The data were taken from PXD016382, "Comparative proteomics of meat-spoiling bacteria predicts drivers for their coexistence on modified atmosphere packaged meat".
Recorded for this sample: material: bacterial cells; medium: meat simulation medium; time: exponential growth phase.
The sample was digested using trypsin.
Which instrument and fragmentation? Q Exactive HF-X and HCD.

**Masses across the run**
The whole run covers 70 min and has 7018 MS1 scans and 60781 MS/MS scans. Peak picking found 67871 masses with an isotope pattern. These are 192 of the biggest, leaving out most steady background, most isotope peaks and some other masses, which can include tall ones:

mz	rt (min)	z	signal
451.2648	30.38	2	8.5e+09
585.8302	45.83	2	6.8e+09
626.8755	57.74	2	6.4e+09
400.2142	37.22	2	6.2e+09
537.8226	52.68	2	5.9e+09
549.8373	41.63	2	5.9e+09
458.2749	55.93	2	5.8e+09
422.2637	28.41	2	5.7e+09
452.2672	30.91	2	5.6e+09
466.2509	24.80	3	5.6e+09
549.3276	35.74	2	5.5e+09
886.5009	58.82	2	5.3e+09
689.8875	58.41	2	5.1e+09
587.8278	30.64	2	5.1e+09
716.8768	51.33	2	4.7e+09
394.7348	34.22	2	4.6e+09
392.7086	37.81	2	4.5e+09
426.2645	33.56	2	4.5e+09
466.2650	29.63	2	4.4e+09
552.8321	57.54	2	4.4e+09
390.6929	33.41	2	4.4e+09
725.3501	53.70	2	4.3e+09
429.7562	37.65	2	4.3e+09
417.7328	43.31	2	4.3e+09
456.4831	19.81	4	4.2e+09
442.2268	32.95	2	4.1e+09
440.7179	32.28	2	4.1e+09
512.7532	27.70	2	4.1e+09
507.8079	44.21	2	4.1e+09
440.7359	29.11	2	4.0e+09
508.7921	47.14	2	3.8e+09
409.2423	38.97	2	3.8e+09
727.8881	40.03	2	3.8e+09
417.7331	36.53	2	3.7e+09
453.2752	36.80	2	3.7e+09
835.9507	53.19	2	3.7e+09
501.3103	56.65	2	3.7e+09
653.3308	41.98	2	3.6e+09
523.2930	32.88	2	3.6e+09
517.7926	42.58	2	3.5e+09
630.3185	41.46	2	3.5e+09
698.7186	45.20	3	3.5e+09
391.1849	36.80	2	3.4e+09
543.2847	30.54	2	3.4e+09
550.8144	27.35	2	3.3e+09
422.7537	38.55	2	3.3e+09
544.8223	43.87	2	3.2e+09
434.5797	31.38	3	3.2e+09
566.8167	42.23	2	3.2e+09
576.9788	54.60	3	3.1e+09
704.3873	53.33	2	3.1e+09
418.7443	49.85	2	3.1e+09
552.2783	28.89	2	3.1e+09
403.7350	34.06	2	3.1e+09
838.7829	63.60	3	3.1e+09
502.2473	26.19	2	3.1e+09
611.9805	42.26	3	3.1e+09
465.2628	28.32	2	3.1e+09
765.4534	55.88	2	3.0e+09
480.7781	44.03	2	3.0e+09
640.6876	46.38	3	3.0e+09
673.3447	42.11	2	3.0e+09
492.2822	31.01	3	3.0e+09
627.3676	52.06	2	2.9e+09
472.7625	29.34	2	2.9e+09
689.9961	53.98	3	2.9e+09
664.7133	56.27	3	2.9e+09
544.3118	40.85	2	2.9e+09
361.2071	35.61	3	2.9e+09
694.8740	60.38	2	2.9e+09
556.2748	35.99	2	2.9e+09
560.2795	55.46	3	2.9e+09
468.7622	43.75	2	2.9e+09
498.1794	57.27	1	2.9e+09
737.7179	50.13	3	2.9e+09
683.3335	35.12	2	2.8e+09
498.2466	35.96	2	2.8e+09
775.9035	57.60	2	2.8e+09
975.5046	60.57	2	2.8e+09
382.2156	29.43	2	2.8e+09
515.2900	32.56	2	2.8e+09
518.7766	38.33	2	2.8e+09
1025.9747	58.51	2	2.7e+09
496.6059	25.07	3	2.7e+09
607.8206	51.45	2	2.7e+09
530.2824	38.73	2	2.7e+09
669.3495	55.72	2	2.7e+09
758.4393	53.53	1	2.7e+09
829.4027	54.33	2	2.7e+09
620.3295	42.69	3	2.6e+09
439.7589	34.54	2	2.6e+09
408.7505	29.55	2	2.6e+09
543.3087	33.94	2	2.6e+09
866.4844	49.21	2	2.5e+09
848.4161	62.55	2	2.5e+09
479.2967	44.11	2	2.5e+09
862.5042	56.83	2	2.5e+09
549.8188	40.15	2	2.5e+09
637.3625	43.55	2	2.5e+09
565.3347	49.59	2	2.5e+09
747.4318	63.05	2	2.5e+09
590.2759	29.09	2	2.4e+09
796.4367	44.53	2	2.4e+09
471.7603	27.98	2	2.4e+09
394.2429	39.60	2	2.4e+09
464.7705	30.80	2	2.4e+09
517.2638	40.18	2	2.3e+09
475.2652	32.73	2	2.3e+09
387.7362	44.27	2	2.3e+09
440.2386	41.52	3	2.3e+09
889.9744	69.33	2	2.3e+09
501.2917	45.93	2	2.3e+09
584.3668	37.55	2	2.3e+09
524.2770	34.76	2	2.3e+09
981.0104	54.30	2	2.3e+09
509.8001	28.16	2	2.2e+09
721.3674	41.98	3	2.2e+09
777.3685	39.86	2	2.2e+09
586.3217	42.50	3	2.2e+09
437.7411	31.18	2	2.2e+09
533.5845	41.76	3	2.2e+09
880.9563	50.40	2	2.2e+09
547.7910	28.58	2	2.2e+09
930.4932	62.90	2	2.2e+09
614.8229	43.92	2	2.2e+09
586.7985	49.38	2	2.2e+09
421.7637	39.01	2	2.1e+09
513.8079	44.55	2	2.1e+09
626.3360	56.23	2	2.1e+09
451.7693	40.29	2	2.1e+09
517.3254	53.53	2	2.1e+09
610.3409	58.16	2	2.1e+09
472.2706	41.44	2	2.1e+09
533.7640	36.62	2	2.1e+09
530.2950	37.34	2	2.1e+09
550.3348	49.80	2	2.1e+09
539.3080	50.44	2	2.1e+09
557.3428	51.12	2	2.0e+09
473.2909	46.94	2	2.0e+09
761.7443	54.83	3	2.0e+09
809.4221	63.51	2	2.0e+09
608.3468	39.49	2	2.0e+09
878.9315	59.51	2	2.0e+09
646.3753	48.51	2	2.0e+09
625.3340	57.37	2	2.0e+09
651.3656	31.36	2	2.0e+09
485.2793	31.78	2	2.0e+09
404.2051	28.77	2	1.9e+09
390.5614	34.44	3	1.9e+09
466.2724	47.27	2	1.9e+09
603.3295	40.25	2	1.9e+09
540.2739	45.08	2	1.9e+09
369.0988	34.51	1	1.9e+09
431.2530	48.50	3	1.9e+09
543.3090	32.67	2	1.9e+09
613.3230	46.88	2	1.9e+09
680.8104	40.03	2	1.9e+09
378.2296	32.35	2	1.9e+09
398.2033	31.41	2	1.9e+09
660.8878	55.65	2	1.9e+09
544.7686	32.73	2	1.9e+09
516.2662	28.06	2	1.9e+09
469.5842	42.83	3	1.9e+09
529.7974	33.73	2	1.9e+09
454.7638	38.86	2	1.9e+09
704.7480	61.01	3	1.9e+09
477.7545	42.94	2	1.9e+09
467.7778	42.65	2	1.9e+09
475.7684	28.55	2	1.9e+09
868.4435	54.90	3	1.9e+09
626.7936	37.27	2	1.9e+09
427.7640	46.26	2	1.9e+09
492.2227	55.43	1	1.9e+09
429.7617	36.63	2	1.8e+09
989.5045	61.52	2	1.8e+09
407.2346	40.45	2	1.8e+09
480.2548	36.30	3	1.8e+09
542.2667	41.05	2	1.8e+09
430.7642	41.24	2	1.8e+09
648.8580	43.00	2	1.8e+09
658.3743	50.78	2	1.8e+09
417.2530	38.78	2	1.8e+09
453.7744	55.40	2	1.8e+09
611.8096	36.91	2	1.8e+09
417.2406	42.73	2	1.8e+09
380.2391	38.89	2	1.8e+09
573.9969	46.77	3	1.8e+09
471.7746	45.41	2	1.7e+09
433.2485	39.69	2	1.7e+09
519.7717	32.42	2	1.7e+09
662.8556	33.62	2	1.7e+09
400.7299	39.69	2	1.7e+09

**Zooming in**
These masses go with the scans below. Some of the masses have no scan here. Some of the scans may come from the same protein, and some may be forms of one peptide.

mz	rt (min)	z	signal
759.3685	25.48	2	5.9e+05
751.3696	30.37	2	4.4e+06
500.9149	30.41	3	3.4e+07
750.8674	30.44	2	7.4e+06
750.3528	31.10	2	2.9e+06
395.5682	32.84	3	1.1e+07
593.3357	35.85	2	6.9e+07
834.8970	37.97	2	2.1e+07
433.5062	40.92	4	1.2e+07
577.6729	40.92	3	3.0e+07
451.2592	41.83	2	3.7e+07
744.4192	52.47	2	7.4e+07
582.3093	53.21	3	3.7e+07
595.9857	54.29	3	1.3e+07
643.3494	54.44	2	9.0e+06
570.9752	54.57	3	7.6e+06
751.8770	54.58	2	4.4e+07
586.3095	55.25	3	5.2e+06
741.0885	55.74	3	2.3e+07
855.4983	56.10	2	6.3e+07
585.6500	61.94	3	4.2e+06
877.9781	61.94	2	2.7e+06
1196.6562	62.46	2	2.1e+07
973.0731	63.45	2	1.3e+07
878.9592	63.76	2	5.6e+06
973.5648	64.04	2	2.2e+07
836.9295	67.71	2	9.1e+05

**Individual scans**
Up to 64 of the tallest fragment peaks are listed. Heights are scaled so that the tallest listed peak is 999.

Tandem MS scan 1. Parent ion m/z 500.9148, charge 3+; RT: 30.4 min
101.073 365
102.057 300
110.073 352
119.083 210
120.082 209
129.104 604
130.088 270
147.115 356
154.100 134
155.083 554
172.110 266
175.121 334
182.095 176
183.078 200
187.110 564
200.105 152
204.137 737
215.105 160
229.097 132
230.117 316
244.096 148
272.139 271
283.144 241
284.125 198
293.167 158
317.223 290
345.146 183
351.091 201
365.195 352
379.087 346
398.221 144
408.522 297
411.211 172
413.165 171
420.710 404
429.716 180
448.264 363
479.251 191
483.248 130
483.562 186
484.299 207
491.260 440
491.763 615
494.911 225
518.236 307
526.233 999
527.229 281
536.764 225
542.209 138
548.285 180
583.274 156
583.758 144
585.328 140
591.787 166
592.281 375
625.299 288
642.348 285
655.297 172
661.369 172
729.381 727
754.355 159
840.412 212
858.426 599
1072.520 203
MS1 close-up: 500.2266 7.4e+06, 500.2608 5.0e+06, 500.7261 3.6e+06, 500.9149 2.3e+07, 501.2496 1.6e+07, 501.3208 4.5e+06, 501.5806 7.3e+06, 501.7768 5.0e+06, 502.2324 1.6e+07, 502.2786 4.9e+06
Candidates:
1. QATQDVESGHMIGK, 99%
Source protein: Zinc-type alcohol dehydrogenase-like protein (KII88_06370, A0AB35FZQ7)
Interpreted peaks: 101.073 = a(1)+; 102.057 = imm. E; 110.073 = imm. H; 129.104 = y(1)-H2O+; 130.088 = y(1)-NH3+; 147.115 = y(1)+; 172.110 = a(2)+; 182.095 = b(2)-H2O+; 183.078 = b(2)-NH3+; 187.110 = y(2)-NH3+; 200.105 = b(2)+; 204.137 = y(2)+; 215.105 = int. DV; 230.117 = int. TQ; 244.096 = int. QD; 283.144 = b(3)-H2O+; 284.125 = b(3)-NH3+; 293.167 = y(5)++; 317.223 = y(3)+; 345.146 = int. TQD; 365.195 = y(7)++; 413.165 = int. SGHM; 420.710 = y(8)-H2O++; 429.716 = y(8)++; 448.264 = y(4)+; 479.251 = y(9)++; 494.911 = precursor-H2O+++; 518.236 = b(10)-H2O++; 526.233 = b(5)-H2O+; 536.764 = y(10)++; 583.758 = b(11)-H2O++; 585.328 = y(5)+; 591.787 = y(11)-H2O++; 592.281 = y(11)-NH3++; 625.299 = b(6)-H2O+; 642.348 = y(6)+; 729.381 = y(7)+; 840.412 = y(8)-H2O+; 858.426 = y(8)+; 1072.520 = y(10)+

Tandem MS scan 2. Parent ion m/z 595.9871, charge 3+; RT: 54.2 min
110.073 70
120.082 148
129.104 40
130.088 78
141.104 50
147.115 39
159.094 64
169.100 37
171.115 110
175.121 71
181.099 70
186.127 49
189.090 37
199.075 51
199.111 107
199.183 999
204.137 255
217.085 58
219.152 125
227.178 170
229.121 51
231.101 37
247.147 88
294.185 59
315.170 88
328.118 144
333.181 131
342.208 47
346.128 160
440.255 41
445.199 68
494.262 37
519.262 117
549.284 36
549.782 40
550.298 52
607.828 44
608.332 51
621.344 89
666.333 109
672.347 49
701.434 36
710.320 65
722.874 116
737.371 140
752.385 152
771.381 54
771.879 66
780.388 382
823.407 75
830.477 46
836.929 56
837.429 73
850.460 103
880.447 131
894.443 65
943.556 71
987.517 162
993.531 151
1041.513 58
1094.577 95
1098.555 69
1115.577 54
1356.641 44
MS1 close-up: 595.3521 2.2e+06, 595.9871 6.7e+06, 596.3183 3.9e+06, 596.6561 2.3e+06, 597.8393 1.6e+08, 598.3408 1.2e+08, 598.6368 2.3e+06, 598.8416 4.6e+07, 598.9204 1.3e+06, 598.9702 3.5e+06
Candidates:
1. LIDTEVQHLAFWE[+57.0215]K, 55%
2. LIDTEVQHLAFWEK[+57.0215], 20%
Source protein: VOC family protein (KII88_01870, A0AB35FXA3), if the peptide is right
Interpreted peaks under the best match: 110.073 = imm. H; 120.082 = imm. F; 129.104 = y(1)-H2O+; 130.088 = y(1)-NH3+; 147.115 = y(1)+; 159.094 = imm. W; 189.090 = int. DT-CO; 199.075 = int. DT-H2O; 199.183 = a(2)+; 217.085 = int. DT; 227.178 = b(2)+; 229.121 = int. ID; 231.101 = int. TE; 315.170 = y(2)-H2O+; 328.118 = int. DTE-H2O; 333.181 = y(2)+; 342.208 = b(3)+; 346.128 = int. DTE; 445.199 = int. DTEV; 494.262 = y(7)++; 519.262 = y(3)+; 549.284 = y(8)-H2O++; 549.782 = y(8)-NH3++; 607.828 = y(9)++; 608.332 = y(9)++ 13C; 666.333 = y(4)+; 672.347 = y(10)++; 722.874 = y(11)++; 737.371 = y(5)+; 771.381 = y(12)-H2O++; 771.879 = y(12)-NH3++; 780.388 = y(12)++; 836.929 = y(13)++; 837.429 = y(13)++ 13C; 850.460 = y(6)+; 987.517 = y(7)+; 1098.555 = y(8)-NH3+; 1115.577 = y(8)+

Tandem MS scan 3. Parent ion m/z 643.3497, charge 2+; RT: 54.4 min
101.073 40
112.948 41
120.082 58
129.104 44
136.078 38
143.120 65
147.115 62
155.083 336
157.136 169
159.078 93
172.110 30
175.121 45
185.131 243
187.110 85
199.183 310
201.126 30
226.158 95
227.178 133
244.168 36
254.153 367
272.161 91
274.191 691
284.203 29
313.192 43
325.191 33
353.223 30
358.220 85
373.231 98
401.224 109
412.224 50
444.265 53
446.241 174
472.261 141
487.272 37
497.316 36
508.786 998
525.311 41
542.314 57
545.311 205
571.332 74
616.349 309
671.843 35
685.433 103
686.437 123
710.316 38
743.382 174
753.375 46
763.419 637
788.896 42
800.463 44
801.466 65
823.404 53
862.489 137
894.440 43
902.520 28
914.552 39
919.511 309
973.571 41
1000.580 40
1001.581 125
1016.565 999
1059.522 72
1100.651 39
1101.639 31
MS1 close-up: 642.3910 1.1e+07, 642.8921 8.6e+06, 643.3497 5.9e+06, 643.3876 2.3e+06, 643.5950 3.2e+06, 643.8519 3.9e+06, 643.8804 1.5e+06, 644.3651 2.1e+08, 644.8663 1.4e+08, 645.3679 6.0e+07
Candidates: no peptide assigned

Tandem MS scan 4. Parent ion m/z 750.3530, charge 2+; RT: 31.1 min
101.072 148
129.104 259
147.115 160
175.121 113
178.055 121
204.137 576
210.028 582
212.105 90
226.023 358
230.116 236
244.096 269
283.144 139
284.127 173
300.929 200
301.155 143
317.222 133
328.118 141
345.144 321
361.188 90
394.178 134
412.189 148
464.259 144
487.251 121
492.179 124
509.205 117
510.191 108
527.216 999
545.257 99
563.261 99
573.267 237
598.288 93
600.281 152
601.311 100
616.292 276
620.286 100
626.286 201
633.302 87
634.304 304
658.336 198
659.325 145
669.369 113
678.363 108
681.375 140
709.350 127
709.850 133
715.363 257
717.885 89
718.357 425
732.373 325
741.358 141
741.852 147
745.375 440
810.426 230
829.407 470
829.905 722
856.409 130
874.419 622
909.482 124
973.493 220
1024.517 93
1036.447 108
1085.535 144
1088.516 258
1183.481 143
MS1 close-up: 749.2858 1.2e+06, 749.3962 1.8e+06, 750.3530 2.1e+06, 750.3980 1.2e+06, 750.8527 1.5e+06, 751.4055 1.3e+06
Relative to scan 1, the neutral mass is about 1.03 Da lighter. Recurring here: scan 1's y(1)+, y(2)+ and y(3)+.
Candidates:
1. [-17.0265]-QATQDVESGHM[+15.9949]IGK, 99%
Source protein: Zinc-type alcohol dehydrogenase-like protein (KII88_06370, A0AB35FZQ7)
Interpreted peaks: 101.072 = imm. Q; 129.104 = y(1)-H2O+; 147.115 = y(1)+; 204.137 = y(2)+; 283.144 = int. ATQ-H2O; 284.127 = b(3)+; 301.155 = int. ATQ; 317.222 = y(3)+; 345.144 = int. TQD; 394.178 = b(4)-H2O+; 412.189 = b(4)+; 464.259 = y(4)+; 487.251 = y(9)++; 509.205 = b(5)-H2O+; 510.191 = b(5)-NH3+; 527.216 = b(5)+; 598.288 = a(6)+; 600.281 = y(11)-NH3++; 626.286 = b(6)+; 658.336 = y(6)+; 681.375 = y(7)-CH4SO+; 718.357 = precursor-CH4SO++; 745.375 = y(7)+; 810.426 = y(8)-CH4SO+; 856.409 = y(8)-H2O+; 874.419 = y(8)+; 973.493 = y(9)+; 1024.517 = y(10)-CH4SO+; 1036.447 = b(10)+; 1088.516 = y(10)+; 1183.481 = b(11)+

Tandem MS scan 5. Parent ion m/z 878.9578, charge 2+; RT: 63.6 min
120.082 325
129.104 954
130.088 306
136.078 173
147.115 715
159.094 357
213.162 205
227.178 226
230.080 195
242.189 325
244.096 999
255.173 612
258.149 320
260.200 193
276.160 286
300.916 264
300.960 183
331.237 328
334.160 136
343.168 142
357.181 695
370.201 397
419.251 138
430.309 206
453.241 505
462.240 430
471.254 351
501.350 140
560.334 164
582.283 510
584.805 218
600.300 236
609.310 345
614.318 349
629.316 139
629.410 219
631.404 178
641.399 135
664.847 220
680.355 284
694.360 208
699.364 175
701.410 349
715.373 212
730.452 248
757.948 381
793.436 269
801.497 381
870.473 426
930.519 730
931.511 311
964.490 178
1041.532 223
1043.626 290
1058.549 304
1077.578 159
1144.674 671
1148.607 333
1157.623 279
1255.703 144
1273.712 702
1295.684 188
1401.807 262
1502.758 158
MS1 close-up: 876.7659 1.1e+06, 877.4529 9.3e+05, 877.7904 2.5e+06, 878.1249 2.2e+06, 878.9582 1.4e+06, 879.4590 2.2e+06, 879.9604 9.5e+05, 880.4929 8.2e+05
Candidates:
1. [+27.9949]-LIDTEVQHLAFWEK, 90%
Source protein: VOC family protein (KII88_01870, A0AB35FXA3)
Interpreted peaks: 120.082 = imm. F; 129.104 = y(1)-H2O+; 130.088 = y(1)-NH3+; 147.115 = y(1)+; 159.094 = imm. W; 227.178 = a(2)+; 255.173 = b(2)+; 258.149 = y(2)-H2O+; 276.160 = y(2)+; 357.181 = int. EVQ; 370.201 = b(3)+; 453.241 = b(4)-H2O+; 462.240 = y(3)+; 471.254 = b(4)+; 582.283 = b(5)-H2O+; 600.300 = b(5)+; 609.310 = y(4)+; 680.355 = y(5)+; 694.360 = y(11)++; 699.364 = b(6)+; 793.436 = y(6)+; 964.490 = b(8)+; 1041.532 = y(8)-NH3+; 1058.549 = y(8)+; 1077.578 = b(9)+; 1148.607 = b(10)+; 1157.623 = y(9)+; 1295.684 = b(11)+; 1502.758 = y(12)+

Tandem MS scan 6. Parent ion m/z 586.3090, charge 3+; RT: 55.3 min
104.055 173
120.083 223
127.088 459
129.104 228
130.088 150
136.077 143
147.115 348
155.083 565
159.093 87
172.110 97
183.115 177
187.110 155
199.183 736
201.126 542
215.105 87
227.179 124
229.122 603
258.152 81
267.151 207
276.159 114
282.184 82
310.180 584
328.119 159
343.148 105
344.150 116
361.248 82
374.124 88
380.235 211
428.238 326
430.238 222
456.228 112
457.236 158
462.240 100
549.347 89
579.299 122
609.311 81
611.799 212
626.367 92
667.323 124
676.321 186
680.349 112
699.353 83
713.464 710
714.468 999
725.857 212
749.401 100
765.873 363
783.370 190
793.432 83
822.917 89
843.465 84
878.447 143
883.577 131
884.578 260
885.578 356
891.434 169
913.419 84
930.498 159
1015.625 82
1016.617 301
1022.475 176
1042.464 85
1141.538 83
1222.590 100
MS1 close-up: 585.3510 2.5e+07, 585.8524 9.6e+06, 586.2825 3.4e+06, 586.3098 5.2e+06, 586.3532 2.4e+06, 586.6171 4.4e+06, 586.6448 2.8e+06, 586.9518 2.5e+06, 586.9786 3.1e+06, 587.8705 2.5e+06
Same neutral mass as scan 5, at another charge, but 8 min earlier. A modification may sit on another residue here, which would move the fragments between the two sites. The peaks in common include that scan's y(1)+, y(2)+, y(3)+, y(4)+, y(5)+ and y(6)+.
Candidates:
1. LIDT[+27.9949]EVQHLAFWEK, 85%
Source protein: VOC family protein (KII88_01870, A0AB35FXA3)
Interpreted peaks: 120.083 = imm. F; 129.104 = y(1)-H2O+; 130.088 = y(1)-NH3+; 147.115 = y(1)+; 159.093 = imm. W; 199.183 = a(2)+; 227.179 = b(2)+; 258.152 = y(2)-H2O+; 276.159 = y(2)+; 374.124 = int. DT[+27.9949]E; 457.236 = y(7)-NH3++; 462.240 = y(3)+; 609.311 = y(4)+; 680.349 = y(5)+; 765.873 = y(12)++; 793.432 = y(6)+; 930.498 = y(7)+

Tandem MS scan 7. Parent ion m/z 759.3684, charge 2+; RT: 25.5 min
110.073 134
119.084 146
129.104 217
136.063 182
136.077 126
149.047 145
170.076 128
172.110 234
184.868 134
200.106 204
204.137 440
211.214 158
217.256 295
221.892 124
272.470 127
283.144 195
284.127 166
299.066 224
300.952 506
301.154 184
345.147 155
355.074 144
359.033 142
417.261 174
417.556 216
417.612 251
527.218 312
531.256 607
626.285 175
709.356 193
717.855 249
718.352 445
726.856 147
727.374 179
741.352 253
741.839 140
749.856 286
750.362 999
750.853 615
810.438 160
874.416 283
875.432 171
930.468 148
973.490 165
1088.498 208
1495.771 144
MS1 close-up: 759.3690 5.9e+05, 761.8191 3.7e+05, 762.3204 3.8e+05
Candidates:
1. QATQDVESGHM[+15.9949]IGK isolated at M+1, 90%
Source protein: Zinc-type alcohol dehydrogenase-like protein (KII88_06370, A0AB35FZQ7)
Interpreted peaks: 110.073 = imm. H; 129.104 = y(1)-H2O+; 172.110 = a(2)+; 200.106 = b(2)+; 204.137 = y(2)+; 283.144 = b(3)-H2O+; 284.127 = b(3)-NH3+; 301.154 = b(3)+; 345.147 = int. TQD; 527.218 = b(5)-NH3+; 626.285 = b(6)-NH3+; 749.856 = precursor-H2O++; 750.362 = precursor-H2O++ 13C; 874.416 = y(8)+; 973.490 = y(9)+

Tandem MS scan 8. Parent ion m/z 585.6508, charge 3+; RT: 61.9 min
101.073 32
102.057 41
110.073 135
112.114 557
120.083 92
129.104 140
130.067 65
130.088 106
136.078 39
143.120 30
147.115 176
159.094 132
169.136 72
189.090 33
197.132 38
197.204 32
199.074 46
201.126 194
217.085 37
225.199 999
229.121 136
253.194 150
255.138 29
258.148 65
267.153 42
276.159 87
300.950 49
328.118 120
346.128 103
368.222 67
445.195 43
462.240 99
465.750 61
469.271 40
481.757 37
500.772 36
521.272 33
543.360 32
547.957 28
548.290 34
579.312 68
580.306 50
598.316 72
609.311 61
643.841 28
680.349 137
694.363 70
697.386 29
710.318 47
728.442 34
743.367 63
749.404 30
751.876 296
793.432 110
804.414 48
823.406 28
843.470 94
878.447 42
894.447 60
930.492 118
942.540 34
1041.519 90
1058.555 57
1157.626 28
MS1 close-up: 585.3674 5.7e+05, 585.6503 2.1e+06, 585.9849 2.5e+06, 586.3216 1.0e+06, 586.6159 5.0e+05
Compared with scan 5, the neutral mass is about 1.97 Da lighter. The peaks in common include scan 5's y(2)+, y(3)+, y(4)+, y(5)+, y(6)+, y(8)+, y(9)+ and y(11)++. Shifted by that mass: scan 5's b(3)+ to 368.222, b(4)+ to 469.271, b(5)+ to 598.316, b(6)+ to 697.386.
Candidates:
1. [+26.0157]-LIDTEVQHLAFWEK, 85%
Source protein: VOC family protein (KII88_01870, A0AB35FXA3)
Interpreted peaks: 101.073 = imm. Q; 102.057 = imm. E; 110.073 = imm. H; 112.114 = a(1)+; 120.083 = imm. F; 129.104 = y(1)-H2O+; 130.088 = y(1)-NH3+; 147.115 = y(1)+; 159.094 = imm. W; 189.090 = int. DT-CO; 199.074 = int. DT-H2O; 201.126 = int. ID-CO; 217.085 = int. DT; 225.199 = a(2)+; 229.121 = int. ID; 253.194 = b(2)+; 258.148 = y(2)-H2O+; 276.159 = y(2)+; 328.118 = int. DTE-H2O; 346.128 = int. DTE; 368.222 = b(3)+; 445.195 = int. DTEV; 462.240 = y(3)+; 465.750 = y(7)++; 469.271 = b(4)+; 481.757 = b(8)++; 521.272 = y(8)-NH3++; 579.312 = y(9)++; 580.306 = b(5)-H2O+; 598.316 = b(5)+; 609.311 = y(4)+; 643.841 = y(10)++; 680.349 = y(5)+; 694.363 = y(11)++; 697.386 = b(6)+; 743.367 = y(12)-NH3++; 751.876 = y(12)++; 793.432 = y(6)+; 930.492 = y(7)+; 1041.519 = y(8)-NH3+; 1058.555 = y(8)+; 1157.626 = y(9)+

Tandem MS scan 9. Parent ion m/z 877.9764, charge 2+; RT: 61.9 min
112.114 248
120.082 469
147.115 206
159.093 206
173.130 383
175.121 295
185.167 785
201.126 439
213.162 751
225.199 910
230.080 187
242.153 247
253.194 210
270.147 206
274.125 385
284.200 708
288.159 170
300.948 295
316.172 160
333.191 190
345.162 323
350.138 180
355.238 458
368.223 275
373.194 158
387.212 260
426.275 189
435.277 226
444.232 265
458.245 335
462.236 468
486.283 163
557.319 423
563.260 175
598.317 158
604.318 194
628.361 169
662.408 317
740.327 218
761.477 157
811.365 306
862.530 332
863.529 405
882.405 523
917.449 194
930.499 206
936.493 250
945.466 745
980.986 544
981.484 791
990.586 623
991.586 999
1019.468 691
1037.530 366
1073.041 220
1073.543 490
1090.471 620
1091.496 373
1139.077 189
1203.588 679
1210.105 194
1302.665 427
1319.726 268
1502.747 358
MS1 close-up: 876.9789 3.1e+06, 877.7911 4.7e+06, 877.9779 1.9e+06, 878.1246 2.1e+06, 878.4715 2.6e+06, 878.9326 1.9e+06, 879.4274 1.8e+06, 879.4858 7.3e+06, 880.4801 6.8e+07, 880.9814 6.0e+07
Same neutral mass and time as scan 8, whose b(2)+, b(3)+, b(5)+, y(3)+ and y(7)+ are here too. So it is probably the same peptide, though this scan can't settle it alone.
Candidates: none found

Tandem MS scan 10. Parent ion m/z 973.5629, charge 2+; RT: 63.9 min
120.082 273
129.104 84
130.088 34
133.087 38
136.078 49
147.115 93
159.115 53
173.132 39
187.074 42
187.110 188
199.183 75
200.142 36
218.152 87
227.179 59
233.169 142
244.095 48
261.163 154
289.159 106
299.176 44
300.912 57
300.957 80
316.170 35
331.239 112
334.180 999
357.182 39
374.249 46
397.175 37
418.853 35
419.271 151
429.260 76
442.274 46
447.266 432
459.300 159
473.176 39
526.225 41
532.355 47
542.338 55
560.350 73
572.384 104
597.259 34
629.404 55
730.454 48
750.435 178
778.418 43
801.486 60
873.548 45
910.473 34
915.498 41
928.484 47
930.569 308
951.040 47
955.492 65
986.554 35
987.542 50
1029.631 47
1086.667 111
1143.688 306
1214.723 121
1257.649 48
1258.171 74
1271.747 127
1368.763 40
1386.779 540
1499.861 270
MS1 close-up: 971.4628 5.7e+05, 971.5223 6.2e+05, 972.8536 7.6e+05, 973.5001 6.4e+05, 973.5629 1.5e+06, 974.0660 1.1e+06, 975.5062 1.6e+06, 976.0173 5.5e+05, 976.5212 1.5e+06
Candidates:
1. SVFILN[+0.9840]GAGGVGSTLIQLAK, 99%
Source protein: Zinc-type alcohol dehydrogenase-like protein (KII88_06370, A0AB35FZQ7)
Interpreted peaks: 120.082 = imm. F; 129.104 = y(1)-H2O+; 130.088 = y(1)-NH3+; 147.115 = y(1)+; 159.115 = a(2)+; 187.110 = b(2)+; 199.183 = int. IL-CO; 200.142 = y(2)-H2O+; 218.152 = y(2)+; 227.179 = int. IL; 233.169 = int. FI-CO; 244.095 = int. N[+0.9840]GA; 261.163 = int. FI; 316.170 = b(3)-H2O+; 331.239 = y(3)+; 334.180 = b(3)+; 357.182 = int. LN[+0.9840]GA; 374.249 = int. FIL; 419.271 = a(4)+; 429.260 = b(4)-H2O+; 442.274 = y(4)-NH3+; 447.266 = b(4)+; 459.300 = y(4)+; 532.355 = a(5)+; 542.338 = b(5)-H2O+; 560.350 = b(5)+; 572.384 = y(5)+; 750.435 = y(16)++; 873.548 = y(8)+; 930.569 = y(9)+; 1086.667 = y(11)+; 1143.688 = y(12)+; 1214.723 = y(13)+; 1271.747 = y(14)+; 1368.763 = y(15)-H2O+; 1386.779 = y(15)+; 1499.861 = y(16)+

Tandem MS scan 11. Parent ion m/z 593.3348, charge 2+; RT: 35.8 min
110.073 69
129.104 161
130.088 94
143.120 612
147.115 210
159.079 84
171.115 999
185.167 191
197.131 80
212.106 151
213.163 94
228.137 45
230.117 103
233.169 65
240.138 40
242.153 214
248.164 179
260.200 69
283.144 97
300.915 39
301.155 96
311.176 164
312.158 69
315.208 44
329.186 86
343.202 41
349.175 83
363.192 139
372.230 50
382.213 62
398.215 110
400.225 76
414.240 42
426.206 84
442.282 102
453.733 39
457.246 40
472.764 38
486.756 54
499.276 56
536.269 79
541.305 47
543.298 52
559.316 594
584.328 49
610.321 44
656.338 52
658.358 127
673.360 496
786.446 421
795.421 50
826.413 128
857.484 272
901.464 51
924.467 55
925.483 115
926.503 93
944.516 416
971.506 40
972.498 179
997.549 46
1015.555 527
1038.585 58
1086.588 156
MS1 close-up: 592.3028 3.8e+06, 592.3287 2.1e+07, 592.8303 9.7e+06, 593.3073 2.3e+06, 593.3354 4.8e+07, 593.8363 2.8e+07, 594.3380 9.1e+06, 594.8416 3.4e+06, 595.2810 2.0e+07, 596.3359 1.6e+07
Candidates:
1. VAASAINPVDTK, 99%
Source protein: Zinc-type alcohol dehydrogenase-like protein (KII88_06370, A0AB35FZQ7)
Interpreted peaks: 129.104 = y(1)-H2O+; 130.088 = y(1)-NH3+; 143.120 = a(2)+; 147.115 = y(1)+; 159.079 = int. AS; 171.115 = b(2)+; 197.131 = int. PV; 212.106 = int. NP; 228.137 = int. IN; 230.117 = int. AAS; 242.153 = b(3)+; 248.164 = y(2)+; 301.155 = int. AASA; 311.176 = b(4)-H2O+; 312.158 = int. PVD; 329.186 = b(4)+; 343.202 = int. ASAI; 363.192 = y(3)+; 372.230 = a(5)+; 382.213 = b(5)-H2O+; 400.225 = b(5)+; 426.206 = int. NPVD; 472.764 = y(9)++; 499.276 = y(10)-H2O++; 541.305 = y(5)-H2O+; 559.316 = y(5)+; 584.328 = precursor-H2O++; 656.338 = y(6)-NH3+; 673.360 = y(6)+; 786.446 = y(7)+; 857.484 = y(8)+; 926.503 = y(9)-H2O+; 944.516 = y(9)+; 997.549 = y(10)-H2O+; 1015.555 = y(10)+; 1086.588 = y(11)+

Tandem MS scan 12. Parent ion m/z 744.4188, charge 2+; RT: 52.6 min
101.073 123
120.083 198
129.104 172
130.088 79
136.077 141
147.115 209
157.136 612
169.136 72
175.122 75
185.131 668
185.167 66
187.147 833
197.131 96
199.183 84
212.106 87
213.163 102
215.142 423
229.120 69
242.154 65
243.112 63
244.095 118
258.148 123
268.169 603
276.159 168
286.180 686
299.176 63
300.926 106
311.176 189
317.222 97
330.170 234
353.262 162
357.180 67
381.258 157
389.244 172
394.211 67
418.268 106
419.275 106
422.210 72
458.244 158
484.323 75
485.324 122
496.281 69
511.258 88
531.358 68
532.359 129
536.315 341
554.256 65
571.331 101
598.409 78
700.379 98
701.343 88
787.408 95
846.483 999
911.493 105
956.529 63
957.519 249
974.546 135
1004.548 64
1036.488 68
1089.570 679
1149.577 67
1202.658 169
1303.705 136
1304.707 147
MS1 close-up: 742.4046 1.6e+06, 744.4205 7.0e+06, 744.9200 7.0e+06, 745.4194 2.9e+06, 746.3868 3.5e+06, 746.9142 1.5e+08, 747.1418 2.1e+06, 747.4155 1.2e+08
Candidates:
1. ALTIDQPNVFIEK, 99%
Source protein: Zinc-type alcohol dehydrogenase-like protein (KII88_06370, A0AB35FZQ7)
Interpreted peaks: 101.073 = imm. Q; 120.083 = imm. F; 129.104 = y(1)-H2O+; 130.088 = y(1)-NH3+; 147.115 = y(1)+; 157.136 = a(2)+; 185.131 = b(2)+; 187.147 = int. LT-CO; 197.131 = int. LT-H2O; 212.106 = int. PN; 215.142 = int. LT; 229.120 = int. ID; 244.095 = int. DQ; 258.148 = y(2)-H2O+; 268.169 = b(3)-H2O+; 276.159 = y(2)+; 286.180 = b(3)+; 311.176 = int. PNV; 330.170 = int. TID; 357.180 = int. IDQ; 381.258 = b(4)-H2O+; 389.244 = y(3)+; 458.244 = int. PNVF; 496.281 = b(5)-H2O+; 536.315 = y(4)+; 571.331 = int. PNVFI; 700.379 = y(12)-NH3++; 846.483 = y(7)+; 956.529 = y(8)-H2O+; 957.519 = y(8)-NH3+; 974.546 = y(8)+; 1089.570 = y(9)+; 1202.658 = y(10)+; 1303.705 = y(11)+; 1304.707 = y(11)+ 13C

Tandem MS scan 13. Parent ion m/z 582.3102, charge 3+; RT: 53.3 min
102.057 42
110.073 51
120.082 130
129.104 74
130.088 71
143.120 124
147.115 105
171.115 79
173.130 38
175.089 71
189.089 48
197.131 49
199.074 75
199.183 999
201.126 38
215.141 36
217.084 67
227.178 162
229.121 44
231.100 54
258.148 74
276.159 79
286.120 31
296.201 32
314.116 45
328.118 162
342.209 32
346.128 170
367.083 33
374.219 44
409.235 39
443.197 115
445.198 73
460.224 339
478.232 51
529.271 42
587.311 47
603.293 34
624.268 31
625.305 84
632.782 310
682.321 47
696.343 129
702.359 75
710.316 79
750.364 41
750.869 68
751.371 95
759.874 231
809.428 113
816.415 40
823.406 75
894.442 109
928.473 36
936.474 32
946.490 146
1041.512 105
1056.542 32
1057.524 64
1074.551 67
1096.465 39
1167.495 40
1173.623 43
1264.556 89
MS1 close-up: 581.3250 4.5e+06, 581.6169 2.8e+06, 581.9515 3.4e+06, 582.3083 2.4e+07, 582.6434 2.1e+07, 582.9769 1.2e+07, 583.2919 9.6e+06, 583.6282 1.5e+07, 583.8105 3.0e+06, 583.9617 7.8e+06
Relative to scan 6, the neutral mass is about 12.00 Da lighter. Shared peaks include that scan's b(2)+, y(1)+ and y(2)+. Shifted by that mass, divided by the ion's charge: that scan's y(12)++ to 759.874.
Candidates:
1. LIDTEVQHLAFW[+15.9949]EK, 90%
Source protein: VOC family protein (KII88_01870, A0AB35FXA3)
Interpreted peaks: 102.057 = imm. E; 110.073 = imm. H; 120.082 = imm. F; 129.104 = y(1)-H2O+; 130.088 = y(1)-NH3+; 147.115 = y(1)+; 189.089 = int. DT-CO; 199.074 = int. DT-H2O; 199.183 = a(2)+; 201.126 = int. ID-CO; 217.084 = int. DT; 227.178 = b(2)+; 229.121 = int. ID; 231.100 = int. TE; 258.148 = y(2)-H2O+; 276.159 = y(2)+; 328.118 = int. DTE-H2O; 342.209 = b(3)+; 346.128 = int. DTE; 445.198 = int. DTEV; 460.224 = y(3)-H2O+; 478.232 = y(3)+; 587.311 = y(9)++; 625.305 = y(4)+; 696.343 = y(5)+; 702.359 = y(11)++; 750.869 = y(12)-H2O++; 751.371 = y(12)-H2O++ 13C; 759.874 = y(12)++; 809.428 = y(6)+; 816.415 = y(13)++; 928.473 = y(7)-H2O+; 946.490 = y(7)+; 1056.542 = y(8)-H2O+; 1057.524 = y(8)-NH3+; 1074.551 = y(8)+; 1173.623 = y(9)+

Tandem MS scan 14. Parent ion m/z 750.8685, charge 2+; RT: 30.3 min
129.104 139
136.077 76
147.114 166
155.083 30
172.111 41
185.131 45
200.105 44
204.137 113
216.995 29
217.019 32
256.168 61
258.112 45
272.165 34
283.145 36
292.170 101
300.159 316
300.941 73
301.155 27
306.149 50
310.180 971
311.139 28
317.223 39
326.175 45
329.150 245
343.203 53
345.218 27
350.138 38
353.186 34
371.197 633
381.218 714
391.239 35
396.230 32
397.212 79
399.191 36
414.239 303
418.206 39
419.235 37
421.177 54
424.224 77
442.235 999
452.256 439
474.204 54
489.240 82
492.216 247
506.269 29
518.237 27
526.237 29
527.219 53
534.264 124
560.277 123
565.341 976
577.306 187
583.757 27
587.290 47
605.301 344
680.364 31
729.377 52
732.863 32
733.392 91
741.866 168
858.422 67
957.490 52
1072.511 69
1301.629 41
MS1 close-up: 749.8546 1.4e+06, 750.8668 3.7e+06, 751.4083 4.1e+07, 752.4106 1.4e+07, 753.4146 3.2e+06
Same neutral mass as scan 1, at another charge and at about the same time. The peaks in common include scan 1's b(2)+, y(1)+, y(2)+, y(3)+, y(7)+, y(8)+ and y(10)+.
Candidates:
1. QATQDVESGHMIGK, 90%
Source protein: Zinc-type alcohol dehydrogenase-like protein (KII88_06370, A0AB35FZQ7)
Interpreted peaks: 129.104 = y(1)-H2O+; 147.114 = y(1)+; 172.111 = a(2)+; 200.105 = b(2)+; 204.137 = y(2)+; 283.145 = b(3)-H2O+; 301.155 = b(3)+; 317.223 = y(3)+; 518.237 = b(10)-H2O++; 526.237 = b(5)-H2O+; 527.219 = b(5)-NH3+; 583.757 = b(11)-H2O++; 729.377 = y(7)+; 741.866 = precursor-H2O++; 858.422 = y(8)+; 957.490 = y(9)+; 1072.511 = y(10)+; 1301.629 = y(12)+

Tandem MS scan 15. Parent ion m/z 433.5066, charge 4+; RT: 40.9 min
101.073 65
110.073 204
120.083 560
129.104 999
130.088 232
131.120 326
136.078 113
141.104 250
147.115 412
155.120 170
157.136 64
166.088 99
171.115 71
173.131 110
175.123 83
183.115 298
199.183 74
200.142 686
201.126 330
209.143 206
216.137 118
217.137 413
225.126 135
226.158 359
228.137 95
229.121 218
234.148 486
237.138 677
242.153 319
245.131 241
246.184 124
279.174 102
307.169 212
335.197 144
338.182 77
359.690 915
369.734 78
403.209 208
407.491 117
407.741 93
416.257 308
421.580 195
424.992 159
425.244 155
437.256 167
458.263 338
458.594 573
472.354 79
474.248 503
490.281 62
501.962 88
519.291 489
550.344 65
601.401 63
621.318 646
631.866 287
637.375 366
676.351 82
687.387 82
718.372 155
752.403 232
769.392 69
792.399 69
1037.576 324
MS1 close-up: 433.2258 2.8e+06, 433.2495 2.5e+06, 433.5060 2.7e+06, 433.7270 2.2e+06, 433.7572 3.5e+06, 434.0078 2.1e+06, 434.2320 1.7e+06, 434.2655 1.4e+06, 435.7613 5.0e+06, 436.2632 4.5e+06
Candidates:
1. NILQPKPSDHELLVK, 99%
Source protein: Zinc-type alcohol dehydrogenase-like protein (KII88_06370, A0AB35FZQ7)
Interpreted peaks: 101.073 = imm. Q; 110.073 = imm. H; 129.104 = y(1)-H2O+; 130.088 = y(1)-NH3+; 147.115 = y(1)+; 200.142 = a(2)+; 228.137 = b(2)+; 246.184 = y(2)+; 369.734 = y(6)++; 421.580 = y(11)+++; 472.354 = y(4)+; 501.962 = y(13)+++; 519.291 = y(9)++; 601.401 = y(5)+; 631.866 = y(11)++; 687.387 = y(12)-NH3++; 1037.576 = y(9)+

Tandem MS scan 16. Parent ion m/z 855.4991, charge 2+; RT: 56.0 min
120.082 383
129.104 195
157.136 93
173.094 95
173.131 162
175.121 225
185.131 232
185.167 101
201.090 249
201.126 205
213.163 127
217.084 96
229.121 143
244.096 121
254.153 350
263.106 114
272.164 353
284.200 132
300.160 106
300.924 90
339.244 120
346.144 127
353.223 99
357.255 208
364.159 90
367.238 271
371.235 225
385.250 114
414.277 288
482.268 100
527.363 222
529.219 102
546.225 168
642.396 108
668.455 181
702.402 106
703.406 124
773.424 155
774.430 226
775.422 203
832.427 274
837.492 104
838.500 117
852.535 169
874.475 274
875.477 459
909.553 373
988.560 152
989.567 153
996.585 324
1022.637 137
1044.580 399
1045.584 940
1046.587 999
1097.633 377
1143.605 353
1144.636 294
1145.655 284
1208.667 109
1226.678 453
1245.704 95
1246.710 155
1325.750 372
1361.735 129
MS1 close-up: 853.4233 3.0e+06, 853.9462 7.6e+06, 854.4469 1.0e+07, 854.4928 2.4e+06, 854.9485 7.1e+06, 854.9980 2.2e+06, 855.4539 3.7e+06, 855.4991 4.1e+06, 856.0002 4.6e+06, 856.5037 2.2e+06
Candidates:
1. IASIVETSGPIDIGPLK, 99%
Source protein: Zinc-type alcohol dehydrogenase-like protein (KII88_06370, A0AB35FZQ7)
Interpreted peaks: 129.104 = y(1)-H2O+; 157.136 = a(2)+; 185.131 = b(2)+; 254.153 = b(3)-H2O+; 272.164 = b(3)+; 339.244 = y(3)-H2O+; 357.255 = y(3)+; 367.238 = b(4)-H2O+; 371.235 = int. ASIV; 385.250 = b(4)+; 414.277 = y(4)+; 527.363 = y(5)+; 642.396 = y(6)+; 852.535 = y(8)+; 909.553 = y(9)+; 996.585 = y(10)+; 1097.633 = y(11)+; 1208.667 = y(12)-H2O+; 1226.678 = y(12)+; 1325.750 = y(13)+

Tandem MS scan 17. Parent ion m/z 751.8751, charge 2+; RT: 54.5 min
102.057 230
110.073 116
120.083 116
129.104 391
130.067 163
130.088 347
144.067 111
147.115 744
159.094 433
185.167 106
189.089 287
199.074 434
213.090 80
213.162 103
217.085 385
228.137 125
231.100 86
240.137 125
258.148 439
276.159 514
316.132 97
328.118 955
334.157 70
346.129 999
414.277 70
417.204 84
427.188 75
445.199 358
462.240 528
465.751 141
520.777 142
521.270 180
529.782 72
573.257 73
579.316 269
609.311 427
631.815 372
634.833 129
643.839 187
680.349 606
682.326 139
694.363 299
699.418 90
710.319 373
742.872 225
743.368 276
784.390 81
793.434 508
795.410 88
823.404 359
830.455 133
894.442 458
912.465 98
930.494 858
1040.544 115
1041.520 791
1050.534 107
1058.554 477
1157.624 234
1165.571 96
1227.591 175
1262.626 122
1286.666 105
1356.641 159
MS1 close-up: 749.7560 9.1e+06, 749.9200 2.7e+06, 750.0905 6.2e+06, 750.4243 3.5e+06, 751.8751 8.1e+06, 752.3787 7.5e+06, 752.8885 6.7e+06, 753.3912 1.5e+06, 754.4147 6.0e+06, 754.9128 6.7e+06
Relative to scan 8, this peptide measures about 252.19 Da lighter. The peaks in common include that scan's y(6)+, y(7)+, y(7)++, y(8)+, y(9)+, y(9)++, y(10)++ and y(11)++. Moved by the same mass: scan 8's b(5)+ to 346.129 (b(3)+ here), b(6)+ to 445.199 (b(4)+ here).
Candidates:
1. DTEVQHLAFWEK, 99%
Source protein: VOC family protein (KII88_01870, A0AB35FXA3)
Interpreted peaks: 102.057 = imm. E; 110.073 = imm. H; 120.083 = imm. F; 129.104 = y(1)-H2O+; 130.088 = y(1)-NH3+; 147.115 = y(1)+; 159.094 = imm. W; 189.089 = a(2)+; 199.074 = b(2)-H2O+; 213.090 = int. TE-H2O; 217.085 = b(2)+; 228.137 = int. VQ; 231.100 = int. TE; 258.148 = y(2)-H2O+; 276.159 = y(2)+; 316.132 = int. WE; 328.118 = b(3)-H2O+; 334.157 = int. FW; 346.129 = b(3)+; 417.204 = a(4)+; 427.188 = b(4)-H2O+; 445.199 = b(4)+; 462.240 = y(3)+; 465.751 = y(7)++; 520.777 = y(8)-H2O++; 521.270 = y(8)-NH3++; 529.782 = y(8)++; 573.257 = b(5)+; 579.316 = y(9)++; 609.311 = y(4)+; 634.833 = y(10)-H2O++; 643.839 = y(10)++; 680.349 = y(5)+; 682.326 = a(6)+; 694.363 = y(11)++; 710.319 = b(6)+; 742.872 = precursor-H2O++; 743.368 = precursor-NH3++; 793.434 = y(6)+; 795.410 = a(7)+; 823.404 = b(7)+; 894.442 = b(8)+; 930.494 = y(7)+; 1040.544 = y(8)-H2O+; 1041.520 = b(9)+; 1058.554 = y(8)+; 1157.624 = y(9)+; 1227.591 = b(10)+; 1286.666 = y(10)+; 1356.641 = b(11)+

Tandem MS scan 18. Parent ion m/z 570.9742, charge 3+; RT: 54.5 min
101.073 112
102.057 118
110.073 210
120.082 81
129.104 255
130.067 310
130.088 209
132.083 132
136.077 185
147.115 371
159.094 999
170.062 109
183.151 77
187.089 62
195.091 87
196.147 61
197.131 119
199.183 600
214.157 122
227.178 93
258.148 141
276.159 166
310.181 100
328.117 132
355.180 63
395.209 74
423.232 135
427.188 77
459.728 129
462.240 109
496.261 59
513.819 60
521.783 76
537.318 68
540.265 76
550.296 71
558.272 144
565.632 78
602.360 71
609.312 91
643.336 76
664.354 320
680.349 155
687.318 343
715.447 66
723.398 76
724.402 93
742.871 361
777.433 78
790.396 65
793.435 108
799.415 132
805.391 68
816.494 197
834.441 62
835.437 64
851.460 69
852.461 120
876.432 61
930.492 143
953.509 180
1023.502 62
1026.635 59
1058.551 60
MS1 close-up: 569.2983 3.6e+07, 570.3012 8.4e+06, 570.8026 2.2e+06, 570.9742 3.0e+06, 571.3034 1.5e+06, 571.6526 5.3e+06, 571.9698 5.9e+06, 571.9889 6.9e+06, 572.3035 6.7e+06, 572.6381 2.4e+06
Candidates:
1. LIDT[-18.0106]EVQHLAFWEK, 40%
2. LID[-18.0106]TEVQHLAFWEK, 25%
3. LIDTE[-18.0106]VQHLAFWEK, 20%
Source protein: VOC family protein (KII88_01870, A0AB35FXA3)
Interpreted peaks under the best match: 101.073 = imm. Q; 102.057 = imm. E; 110.073 = imm. H; 120.082 = imm. F; 129.104 = y(1)-H2O+; 130.088 = y(1)-NH3+; 147.115 = y(1)+; 159.094 = imm. W; 199.183 = a(2)+; 227.178 = b(2)+; 258.148 = y(2)-H2O+; 276.159 = y(2)+; 328.117 = int. DT[-18.0106]E; 427.188 = int. DT[-18.0106]EV; 462.240 = y(3)+; 609.312 = y(4)+; 680.349 = y(5)+; 742.871 = y(12)++; 793.435 = y(6)+; 799.415 = y(13)++; 930.492 = y(7)+; 1058.551 = y(8)+

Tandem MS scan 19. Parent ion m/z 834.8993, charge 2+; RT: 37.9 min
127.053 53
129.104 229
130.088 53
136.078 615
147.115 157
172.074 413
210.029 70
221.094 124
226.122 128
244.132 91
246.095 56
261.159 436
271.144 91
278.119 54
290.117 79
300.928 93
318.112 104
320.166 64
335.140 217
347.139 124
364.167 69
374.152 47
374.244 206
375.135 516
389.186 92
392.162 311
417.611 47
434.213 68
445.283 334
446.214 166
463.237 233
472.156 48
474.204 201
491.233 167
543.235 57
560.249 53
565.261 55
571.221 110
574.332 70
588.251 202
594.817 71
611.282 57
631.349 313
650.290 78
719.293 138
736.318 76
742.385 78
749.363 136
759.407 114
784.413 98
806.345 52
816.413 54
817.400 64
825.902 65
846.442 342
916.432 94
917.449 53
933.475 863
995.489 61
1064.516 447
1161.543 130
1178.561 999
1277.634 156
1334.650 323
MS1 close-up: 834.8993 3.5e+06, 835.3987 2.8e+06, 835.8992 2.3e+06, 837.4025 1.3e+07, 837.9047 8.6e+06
Candidates:
1. GNYGVNMSSQGEALNK, 99%
Source protein: Zinc-type alcohol dehydrogenase-like protein (KII88_06370, A0AB35FZQ7)
Interpreted peaks: 129.104 = y(1)-H2O+; 130.088 = y(1)-NH3+; 136.078 = imm. Y; 147.115 = y(1)+; 172.074 = b(2)+; 221.094 = int. YG; 244.132 = y(2)-NH3+; 246.095 = int. NM; 261.159 = y(2)+; 271.144 = int. GVN; 278.119 = int. NY; 318.112 = b(3)-NH3+; 320.166 = int. YGV; 335.140 = b(3)+; 364.167 = a(4)+; 374.152 = b(4)-H2O+; 374.244 = y(3)+; 375.135 = b(4)-NH3+; 392.162 = b(4)+; 445.283 = y(4)+; 463.237 = a(5)+; 474.204 = b(5)-NH3+; 491.233 = b(5)+; 574.332 = y(5)+; 588.251 = b(6)-NH3+; 631.349 = y(6)+; 719.293 = b(7)-NH3+; 736.318 = b(7)+; 742.385 = y(7)-NH3+; 749.363 = y(14)++; 759.407 = y(7)+; 846.442 = y(8)+; 933.475 = y(9)+; 1064.516 = y(10)+; 1161.543 = y(11)-NH3+; 1178.561 = y(11)+; 1277.634 = y(12)+; 1334.650 = y(13)+

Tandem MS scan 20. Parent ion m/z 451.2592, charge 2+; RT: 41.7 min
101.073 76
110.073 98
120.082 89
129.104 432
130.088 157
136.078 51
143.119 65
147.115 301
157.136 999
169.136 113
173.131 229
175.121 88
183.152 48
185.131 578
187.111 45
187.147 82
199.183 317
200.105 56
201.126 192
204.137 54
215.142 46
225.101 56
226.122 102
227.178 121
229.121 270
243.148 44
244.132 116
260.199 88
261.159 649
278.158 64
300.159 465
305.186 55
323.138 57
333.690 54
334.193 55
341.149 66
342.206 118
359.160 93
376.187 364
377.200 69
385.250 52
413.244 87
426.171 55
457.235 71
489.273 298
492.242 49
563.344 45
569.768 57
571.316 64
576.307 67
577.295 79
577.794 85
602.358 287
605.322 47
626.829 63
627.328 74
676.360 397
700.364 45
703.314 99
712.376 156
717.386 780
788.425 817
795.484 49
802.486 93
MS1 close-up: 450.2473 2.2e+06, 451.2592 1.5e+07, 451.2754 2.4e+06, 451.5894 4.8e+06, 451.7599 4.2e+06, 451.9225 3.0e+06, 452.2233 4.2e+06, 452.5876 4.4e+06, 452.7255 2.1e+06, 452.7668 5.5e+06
Candidates:
1. IADLLDNK, 99%
Source protein: Zinc-type alcohol dehydrogenase-like protein (KII88_06370, A0AB35FZQ7)
Interpreted peaks: 129.104 = y(1)-H2O+; 130.088 = y(1)-NH3+; 147.115 = y(1)+; 157.136 = a(2)+; 185.131 = b(2)+; 199.183 = int. LL-CO; 201.126 = int. DL-CO; 227.178 = int. LL; 229.121 = int. DL; 243.148 = y(2)-H2O+; 244.132 = y(2)-NH3+; 261.159 = y(2)+; 300.159 = b(3)+; 342.206 = int. DLL; 359.160 = y(3)-NH3+; 376.187 = y(3)+; 385.250 = a(4)+; 413.244 = b(4)+; 457.235 = int. DLLD; 489.273 = y(4)+; 602.358 = y(5)+; 700.364 = y(6)-NH3+; 717.386 = y(6)+; 788.425 = y(7)+

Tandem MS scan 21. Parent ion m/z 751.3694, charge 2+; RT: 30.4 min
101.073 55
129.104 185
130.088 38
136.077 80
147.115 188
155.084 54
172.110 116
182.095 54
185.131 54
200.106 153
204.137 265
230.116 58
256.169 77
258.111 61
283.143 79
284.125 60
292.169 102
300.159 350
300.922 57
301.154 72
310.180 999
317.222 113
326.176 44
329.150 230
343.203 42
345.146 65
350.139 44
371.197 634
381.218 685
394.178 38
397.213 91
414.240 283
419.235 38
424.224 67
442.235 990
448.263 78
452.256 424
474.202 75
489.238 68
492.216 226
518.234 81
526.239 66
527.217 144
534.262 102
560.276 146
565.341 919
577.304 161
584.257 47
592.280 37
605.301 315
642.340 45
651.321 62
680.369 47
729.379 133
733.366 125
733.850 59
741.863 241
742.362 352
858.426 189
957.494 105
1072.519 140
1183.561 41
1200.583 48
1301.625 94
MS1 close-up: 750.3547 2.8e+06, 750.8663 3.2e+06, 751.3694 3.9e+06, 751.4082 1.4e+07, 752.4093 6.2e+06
Candidates:
1. QATQDVESGHMIGK isolated at M+1, 99%
Source protein: Zinc-type alcohol dehydrogenase-like protein (KII88_06370, A0AB35FZQ7)
Interpreted peaks: 101.073 = a(1)+; 129.104 = y(1)-H2O+; 130.088 = y(1)-NH3+; 147.115 = y(1)+; 172.110 = a(2)+; 182.095 = b(2)-H2O+; 200.106 = b(2)+; 204.137 = y(2)+; 283.143 = b(3)-H2O+; 284.125 = b(3)-NH3+; 301.154 = b(3)+; 317.222 = y(3)+; 345.146 = int. TQD; 448.263 = y(4)+; 518.234 = b(10)-H2O++; 527.217 = b(5)-NH3+; 592.280 = y(11)-NH3++; 642.340 = y(6)+; 651.321 = y(12)++; 729.379 = y(7)+; 741.863 = precursor-H2O++; 742.362 = precursor-NH3++; 858.426 = y(8)+; 957.494 = y(9)+; 1072.519 = y(10)+; 1183.561 = y(11)-NH3+; 1200.583 = y(11)+; 1301.625 = y(12)+

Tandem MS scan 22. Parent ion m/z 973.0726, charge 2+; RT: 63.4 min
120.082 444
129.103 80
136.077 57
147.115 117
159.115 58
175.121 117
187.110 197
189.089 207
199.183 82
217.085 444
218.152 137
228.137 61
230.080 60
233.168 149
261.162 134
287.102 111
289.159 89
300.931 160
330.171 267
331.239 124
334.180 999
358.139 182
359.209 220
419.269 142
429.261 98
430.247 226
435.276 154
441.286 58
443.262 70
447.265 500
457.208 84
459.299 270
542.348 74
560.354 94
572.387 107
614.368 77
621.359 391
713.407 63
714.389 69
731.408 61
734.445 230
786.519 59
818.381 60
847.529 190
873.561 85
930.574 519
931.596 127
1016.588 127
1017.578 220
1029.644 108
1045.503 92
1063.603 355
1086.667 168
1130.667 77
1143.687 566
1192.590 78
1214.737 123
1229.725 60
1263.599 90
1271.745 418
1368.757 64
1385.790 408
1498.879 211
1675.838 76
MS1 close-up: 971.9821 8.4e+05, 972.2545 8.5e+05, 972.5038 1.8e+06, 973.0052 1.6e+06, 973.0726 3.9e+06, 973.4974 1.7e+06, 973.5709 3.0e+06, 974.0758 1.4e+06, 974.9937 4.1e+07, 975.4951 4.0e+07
Compared with scan 10, the neutral mass is about 0.98 Da lighter. Shared peaks include that scan's y(3)+, y(4)+, y(5)+, y(9)+, y(11)+, y(12)+, y(13)+ and y(14)+. Shifted by that mass: that scan's y(15)+ to 1385.790, y(16)+ to 1498.879.
Candidates:
1. SVFILNGAGGVGSTLIQLAK, 99%
Source protein: Zinc-type alcohol dehydrogenase-like protein (KII88_06370, A0AB35FZQ7)
Interpreted peaks: 120.082 = imm. F; 129.103 = y(1)-H2O+; 147.115 = y(1)+; 159.115 = a(2)+; 187.110 = b(2)+; 189.089 = int. ST; 218.152 = y(2)+; 228.137 = int. LN; 233.168 = int. FI-CO; 261.162 = int. FI; 331.239 = y(3)+; 334.180 = b(3)+; 419.269 = a(4)+; 441.286 = y(4)-H2O+; 447.265 = b(4)+; 459.299 = y(4)+; 560.354 = b(5)+; 572.387 = y(5)+; 713.407 = b(7)-H2O+; 714.389 = b(7)-NH3+; 786.519 = y(7)+; 930.574 = y(9)+; 1029.644 = y(10)+; 1086.667 = y(11)+; 1143.687 = y(12)+; 1214.737 = y(13)+; 1271.745 = y(14)+; 1368.757 = y(15)-NH3+; 1385.790 = y(15)+; 1498.879 = y(16)+

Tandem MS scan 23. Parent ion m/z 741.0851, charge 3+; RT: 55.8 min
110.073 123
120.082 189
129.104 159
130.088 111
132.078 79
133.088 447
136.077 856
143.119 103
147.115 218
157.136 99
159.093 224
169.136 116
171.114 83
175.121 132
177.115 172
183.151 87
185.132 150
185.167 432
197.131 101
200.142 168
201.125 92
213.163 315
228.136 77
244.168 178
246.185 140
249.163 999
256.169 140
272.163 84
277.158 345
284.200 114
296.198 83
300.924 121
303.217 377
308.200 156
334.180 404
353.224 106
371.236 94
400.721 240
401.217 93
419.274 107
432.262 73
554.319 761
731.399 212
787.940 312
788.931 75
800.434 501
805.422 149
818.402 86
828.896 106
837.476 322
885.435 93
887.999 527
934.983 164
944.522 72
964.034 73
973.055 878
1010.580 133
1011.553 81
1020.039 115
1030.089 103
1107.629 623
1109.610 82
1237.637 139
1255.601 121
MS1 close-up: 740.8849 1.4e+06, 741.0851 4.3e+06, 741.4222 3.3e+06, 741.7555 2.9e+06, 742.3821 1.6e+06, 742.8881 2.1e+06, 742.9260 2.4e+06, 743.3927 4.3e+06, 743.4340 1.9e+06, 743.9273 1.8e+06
Candidates:
1. YLGLTVITTASRPESVTWVK, 90%
Source protein: Zinc-type alcohol dehydrogenase-like protein (KII88_06370, A0AB35FZQ7)
Interpreted peaks: 129.104 = y(1)-H2O+; 130.088 = y(1)-NH3+; 136.077 = imm. Y; 143.119 = int. LG-CO; 147.115 = y(1)+; 159.093 = imm. W; 171.114 = int. LG; 185.167 = int. VI-CO; 201.125 = int. TV; 213.163 = int. VI; 246.185 = y(2)+; 249.163 = a(2)+; 272.163 = int. GLT; 277.158 = b(2)+; 284.200 = int. LGL; 334.180 = b(3)+; 371.236 = int. GLTV; 432.262 = y(3)+; 731.399 = y(13)++; 787.940 = y(14)++; 837.476 = y(15)++; 887.999 = y(16)++; 973.055 = y(18)++

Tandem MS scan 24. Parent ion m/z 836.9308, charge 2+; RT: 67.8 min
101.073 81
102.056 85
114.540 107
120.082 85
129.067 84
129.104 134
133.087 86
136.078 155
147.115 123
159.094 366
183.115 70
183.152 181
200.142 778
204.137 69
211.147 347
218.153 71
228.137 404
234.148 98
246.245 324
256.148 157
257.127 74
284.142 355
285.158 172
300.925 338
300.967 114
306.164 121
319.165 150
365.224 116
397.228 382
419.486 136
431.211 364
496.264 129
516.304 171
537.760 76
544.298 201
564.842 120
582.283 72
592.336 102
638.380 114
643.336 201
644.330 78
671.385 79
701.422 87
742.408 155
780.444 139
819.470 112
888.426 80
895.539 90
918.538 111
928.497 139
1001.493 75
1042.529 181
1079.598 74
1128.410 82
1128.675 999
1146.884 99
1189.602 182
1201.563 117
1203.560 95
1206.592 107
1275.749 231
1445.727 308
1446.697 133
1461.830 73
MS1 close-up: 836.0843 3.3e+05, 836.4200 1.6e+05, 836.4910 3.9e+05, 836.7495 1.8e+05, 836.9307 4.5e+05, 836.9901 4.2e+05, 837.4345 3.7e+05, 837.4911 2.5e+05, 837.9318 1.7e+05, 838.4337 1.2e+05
Candidates:
1. NIGAQFNWVFMFAK, 99%
Source protein: Zinc-type alcohol dehydrogenase-like protein (KII88_06370, A0AB35FZQ7)
Interpreted peaks: 101.073 = imm. Q; 120.082 = imm. F; 129.104 = y(1)-H2O+; 147.115 = y(1)+; 159.094 = imm. W; 200.142 = a(2)+; 218.153 = y(2)+; 228.137 = b(2)+; 257.127 = int. GAQ; 285.158 = b(3)+; 365.224 = y(3)+; 496.264 = y(4)+; 643.336 = y(5)+; 742.408 = y(6)+; 928.497 = y(7)+; 1042.529 = y(8)+; 1189.602 = y(9)+; 1445.727 = y(12)+

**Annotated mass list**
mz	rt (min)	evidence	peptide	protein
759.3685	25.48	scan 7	QATQDVESGHM[+15.9949]IGK isolated at M+1	Zinc-type alcohol dehydrogenase-like protein (A0AB35FZQ7)
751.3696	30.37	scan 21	QATQDVESGHMIGK isolated at M+1	Zinc-type alcohol dehydrogenase-like protein (A0AB35FZQ7)
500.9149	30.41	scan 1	QATQDVESGHMIGK	Zinc-type alcohol dehydrogenase-like protein (A0AB35FZQ7)
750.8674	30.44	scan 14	QATQDVESGHMIGK	Zinc-type alcohol dehydrogenase-like protein (A0AB35FZQ7)
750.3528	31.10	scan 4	[-17.0265]-QATQDVESGHM[+15.9949]IGK	Zinc-type alcohol dehydrogenase-like protein (A0AB35FZQ7)
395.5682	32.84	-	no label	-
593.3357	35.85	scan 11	VAASAINPVDTK	Zinc-type alcohol dehydrogenase-like protein (A0AB35FZQ7)
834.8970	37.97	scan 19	GNYGVNMSSQGEALNK	Zinc-type alcohol dehydrogenase-like protein (A0AB35FZQ7)
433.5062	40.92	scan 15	NILQPKPSDHELLVK	Zinc-type alcohol dehydrogenase-like protein (A0AB35FZQ7)
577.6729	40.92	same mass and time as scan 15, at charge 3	NILQPKPSDHELLVK	Zinc-type alcohol dehydrogenase-like protein (A0AB35FZQ7)
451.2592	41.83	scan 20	IADLLDNK	Zinc-type alcohol dehydrogenase-like protein (A0AB35FZQ7)
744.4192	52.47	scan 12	ALTIDQPNVFIEK	Zinc-type alcohol dehydrogenase-like protein (A0AB35FZQ7)
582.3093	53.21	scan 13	LIDTEVQHLAFW[+15.9949]EK	VOC family protein (A0AB35FXA3)
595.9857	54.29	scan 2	LIDTEVQHLAFWE[+57.0215]K (uncertain)	VOC family protein (A0AB35FXA3), if the peptide is right
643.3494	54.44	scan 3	no label	-
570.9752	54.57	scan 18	LIDT[-18.0106]EVQHLAFWEK (site uncertain)	VOC family protein (A0AB35FXA3)
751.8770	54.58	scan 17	DTEVQHLAFWEK	VOC family protein (A0AB35FXA3)
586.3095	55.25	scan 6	LIDT[+27.9949]EVQHLAFWEK	VOC family protein (A0AB35FXA3)
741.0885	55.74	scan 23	YLGLTVITTASRPESVTWVK	Zinc-type alcohol dehydrogenase-like protein (A0AB35FZQ7)
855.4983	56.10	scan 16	IASIVETSGPIDIGPLK	Zinc-type alcohol dehydrogenase-like protein (A0AB35FZQ7)
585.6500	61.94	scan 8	[+26.0157]-LIDTEVQHLAFWEK	VOC family protein (A0AB35FXA3)
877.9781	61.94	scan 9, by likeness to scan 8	[+26.0157]-LIDTEVQHLAFWEK	VOC family protein (A0AB35FXA3)
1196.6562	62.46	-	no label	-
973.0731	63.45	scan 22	SVFILNGAGGVGSTLIQLAK	Zinc-type alcohol dehydrogenase-like protein (A0AB35FZQ7)
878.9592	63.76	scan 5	[+27.9949]-LIDTEVQHLAFWEK	VOC family protein (A0AB35FXA3)
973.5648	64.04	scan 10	SVFILN[+0.9840]GAGGVGSTLIQLAK	Zinc-type alcohol dehydrogenase-like protein (A0AB35FZQ7)
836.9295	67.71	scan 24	NIGAQFNWVFMFAK	Zinc-type alcohol dehydrogenase-like protein (A0AB35FZQ7)

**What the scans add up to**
- Scans 1, 4, 7, 10, 11, 12, 14, 15, 16, 19, 20, 21, 22, 23 and 24: 10 peptides of Zinc-type alcohol dehydrogenase-like protein (KII88_06370, A0AB35FZQ7). These scans cover residues 26-65, 168-207, 259-313 and 333-346 of its 356 residues.
- Scans 5, 6, 8, 13, 17 and 18: 2 peptides of VOC family protein (KII88_01870, A0AB35FXA3). These scans cover residues 92-105 of its 127 residues. Scan 2 may belong here too.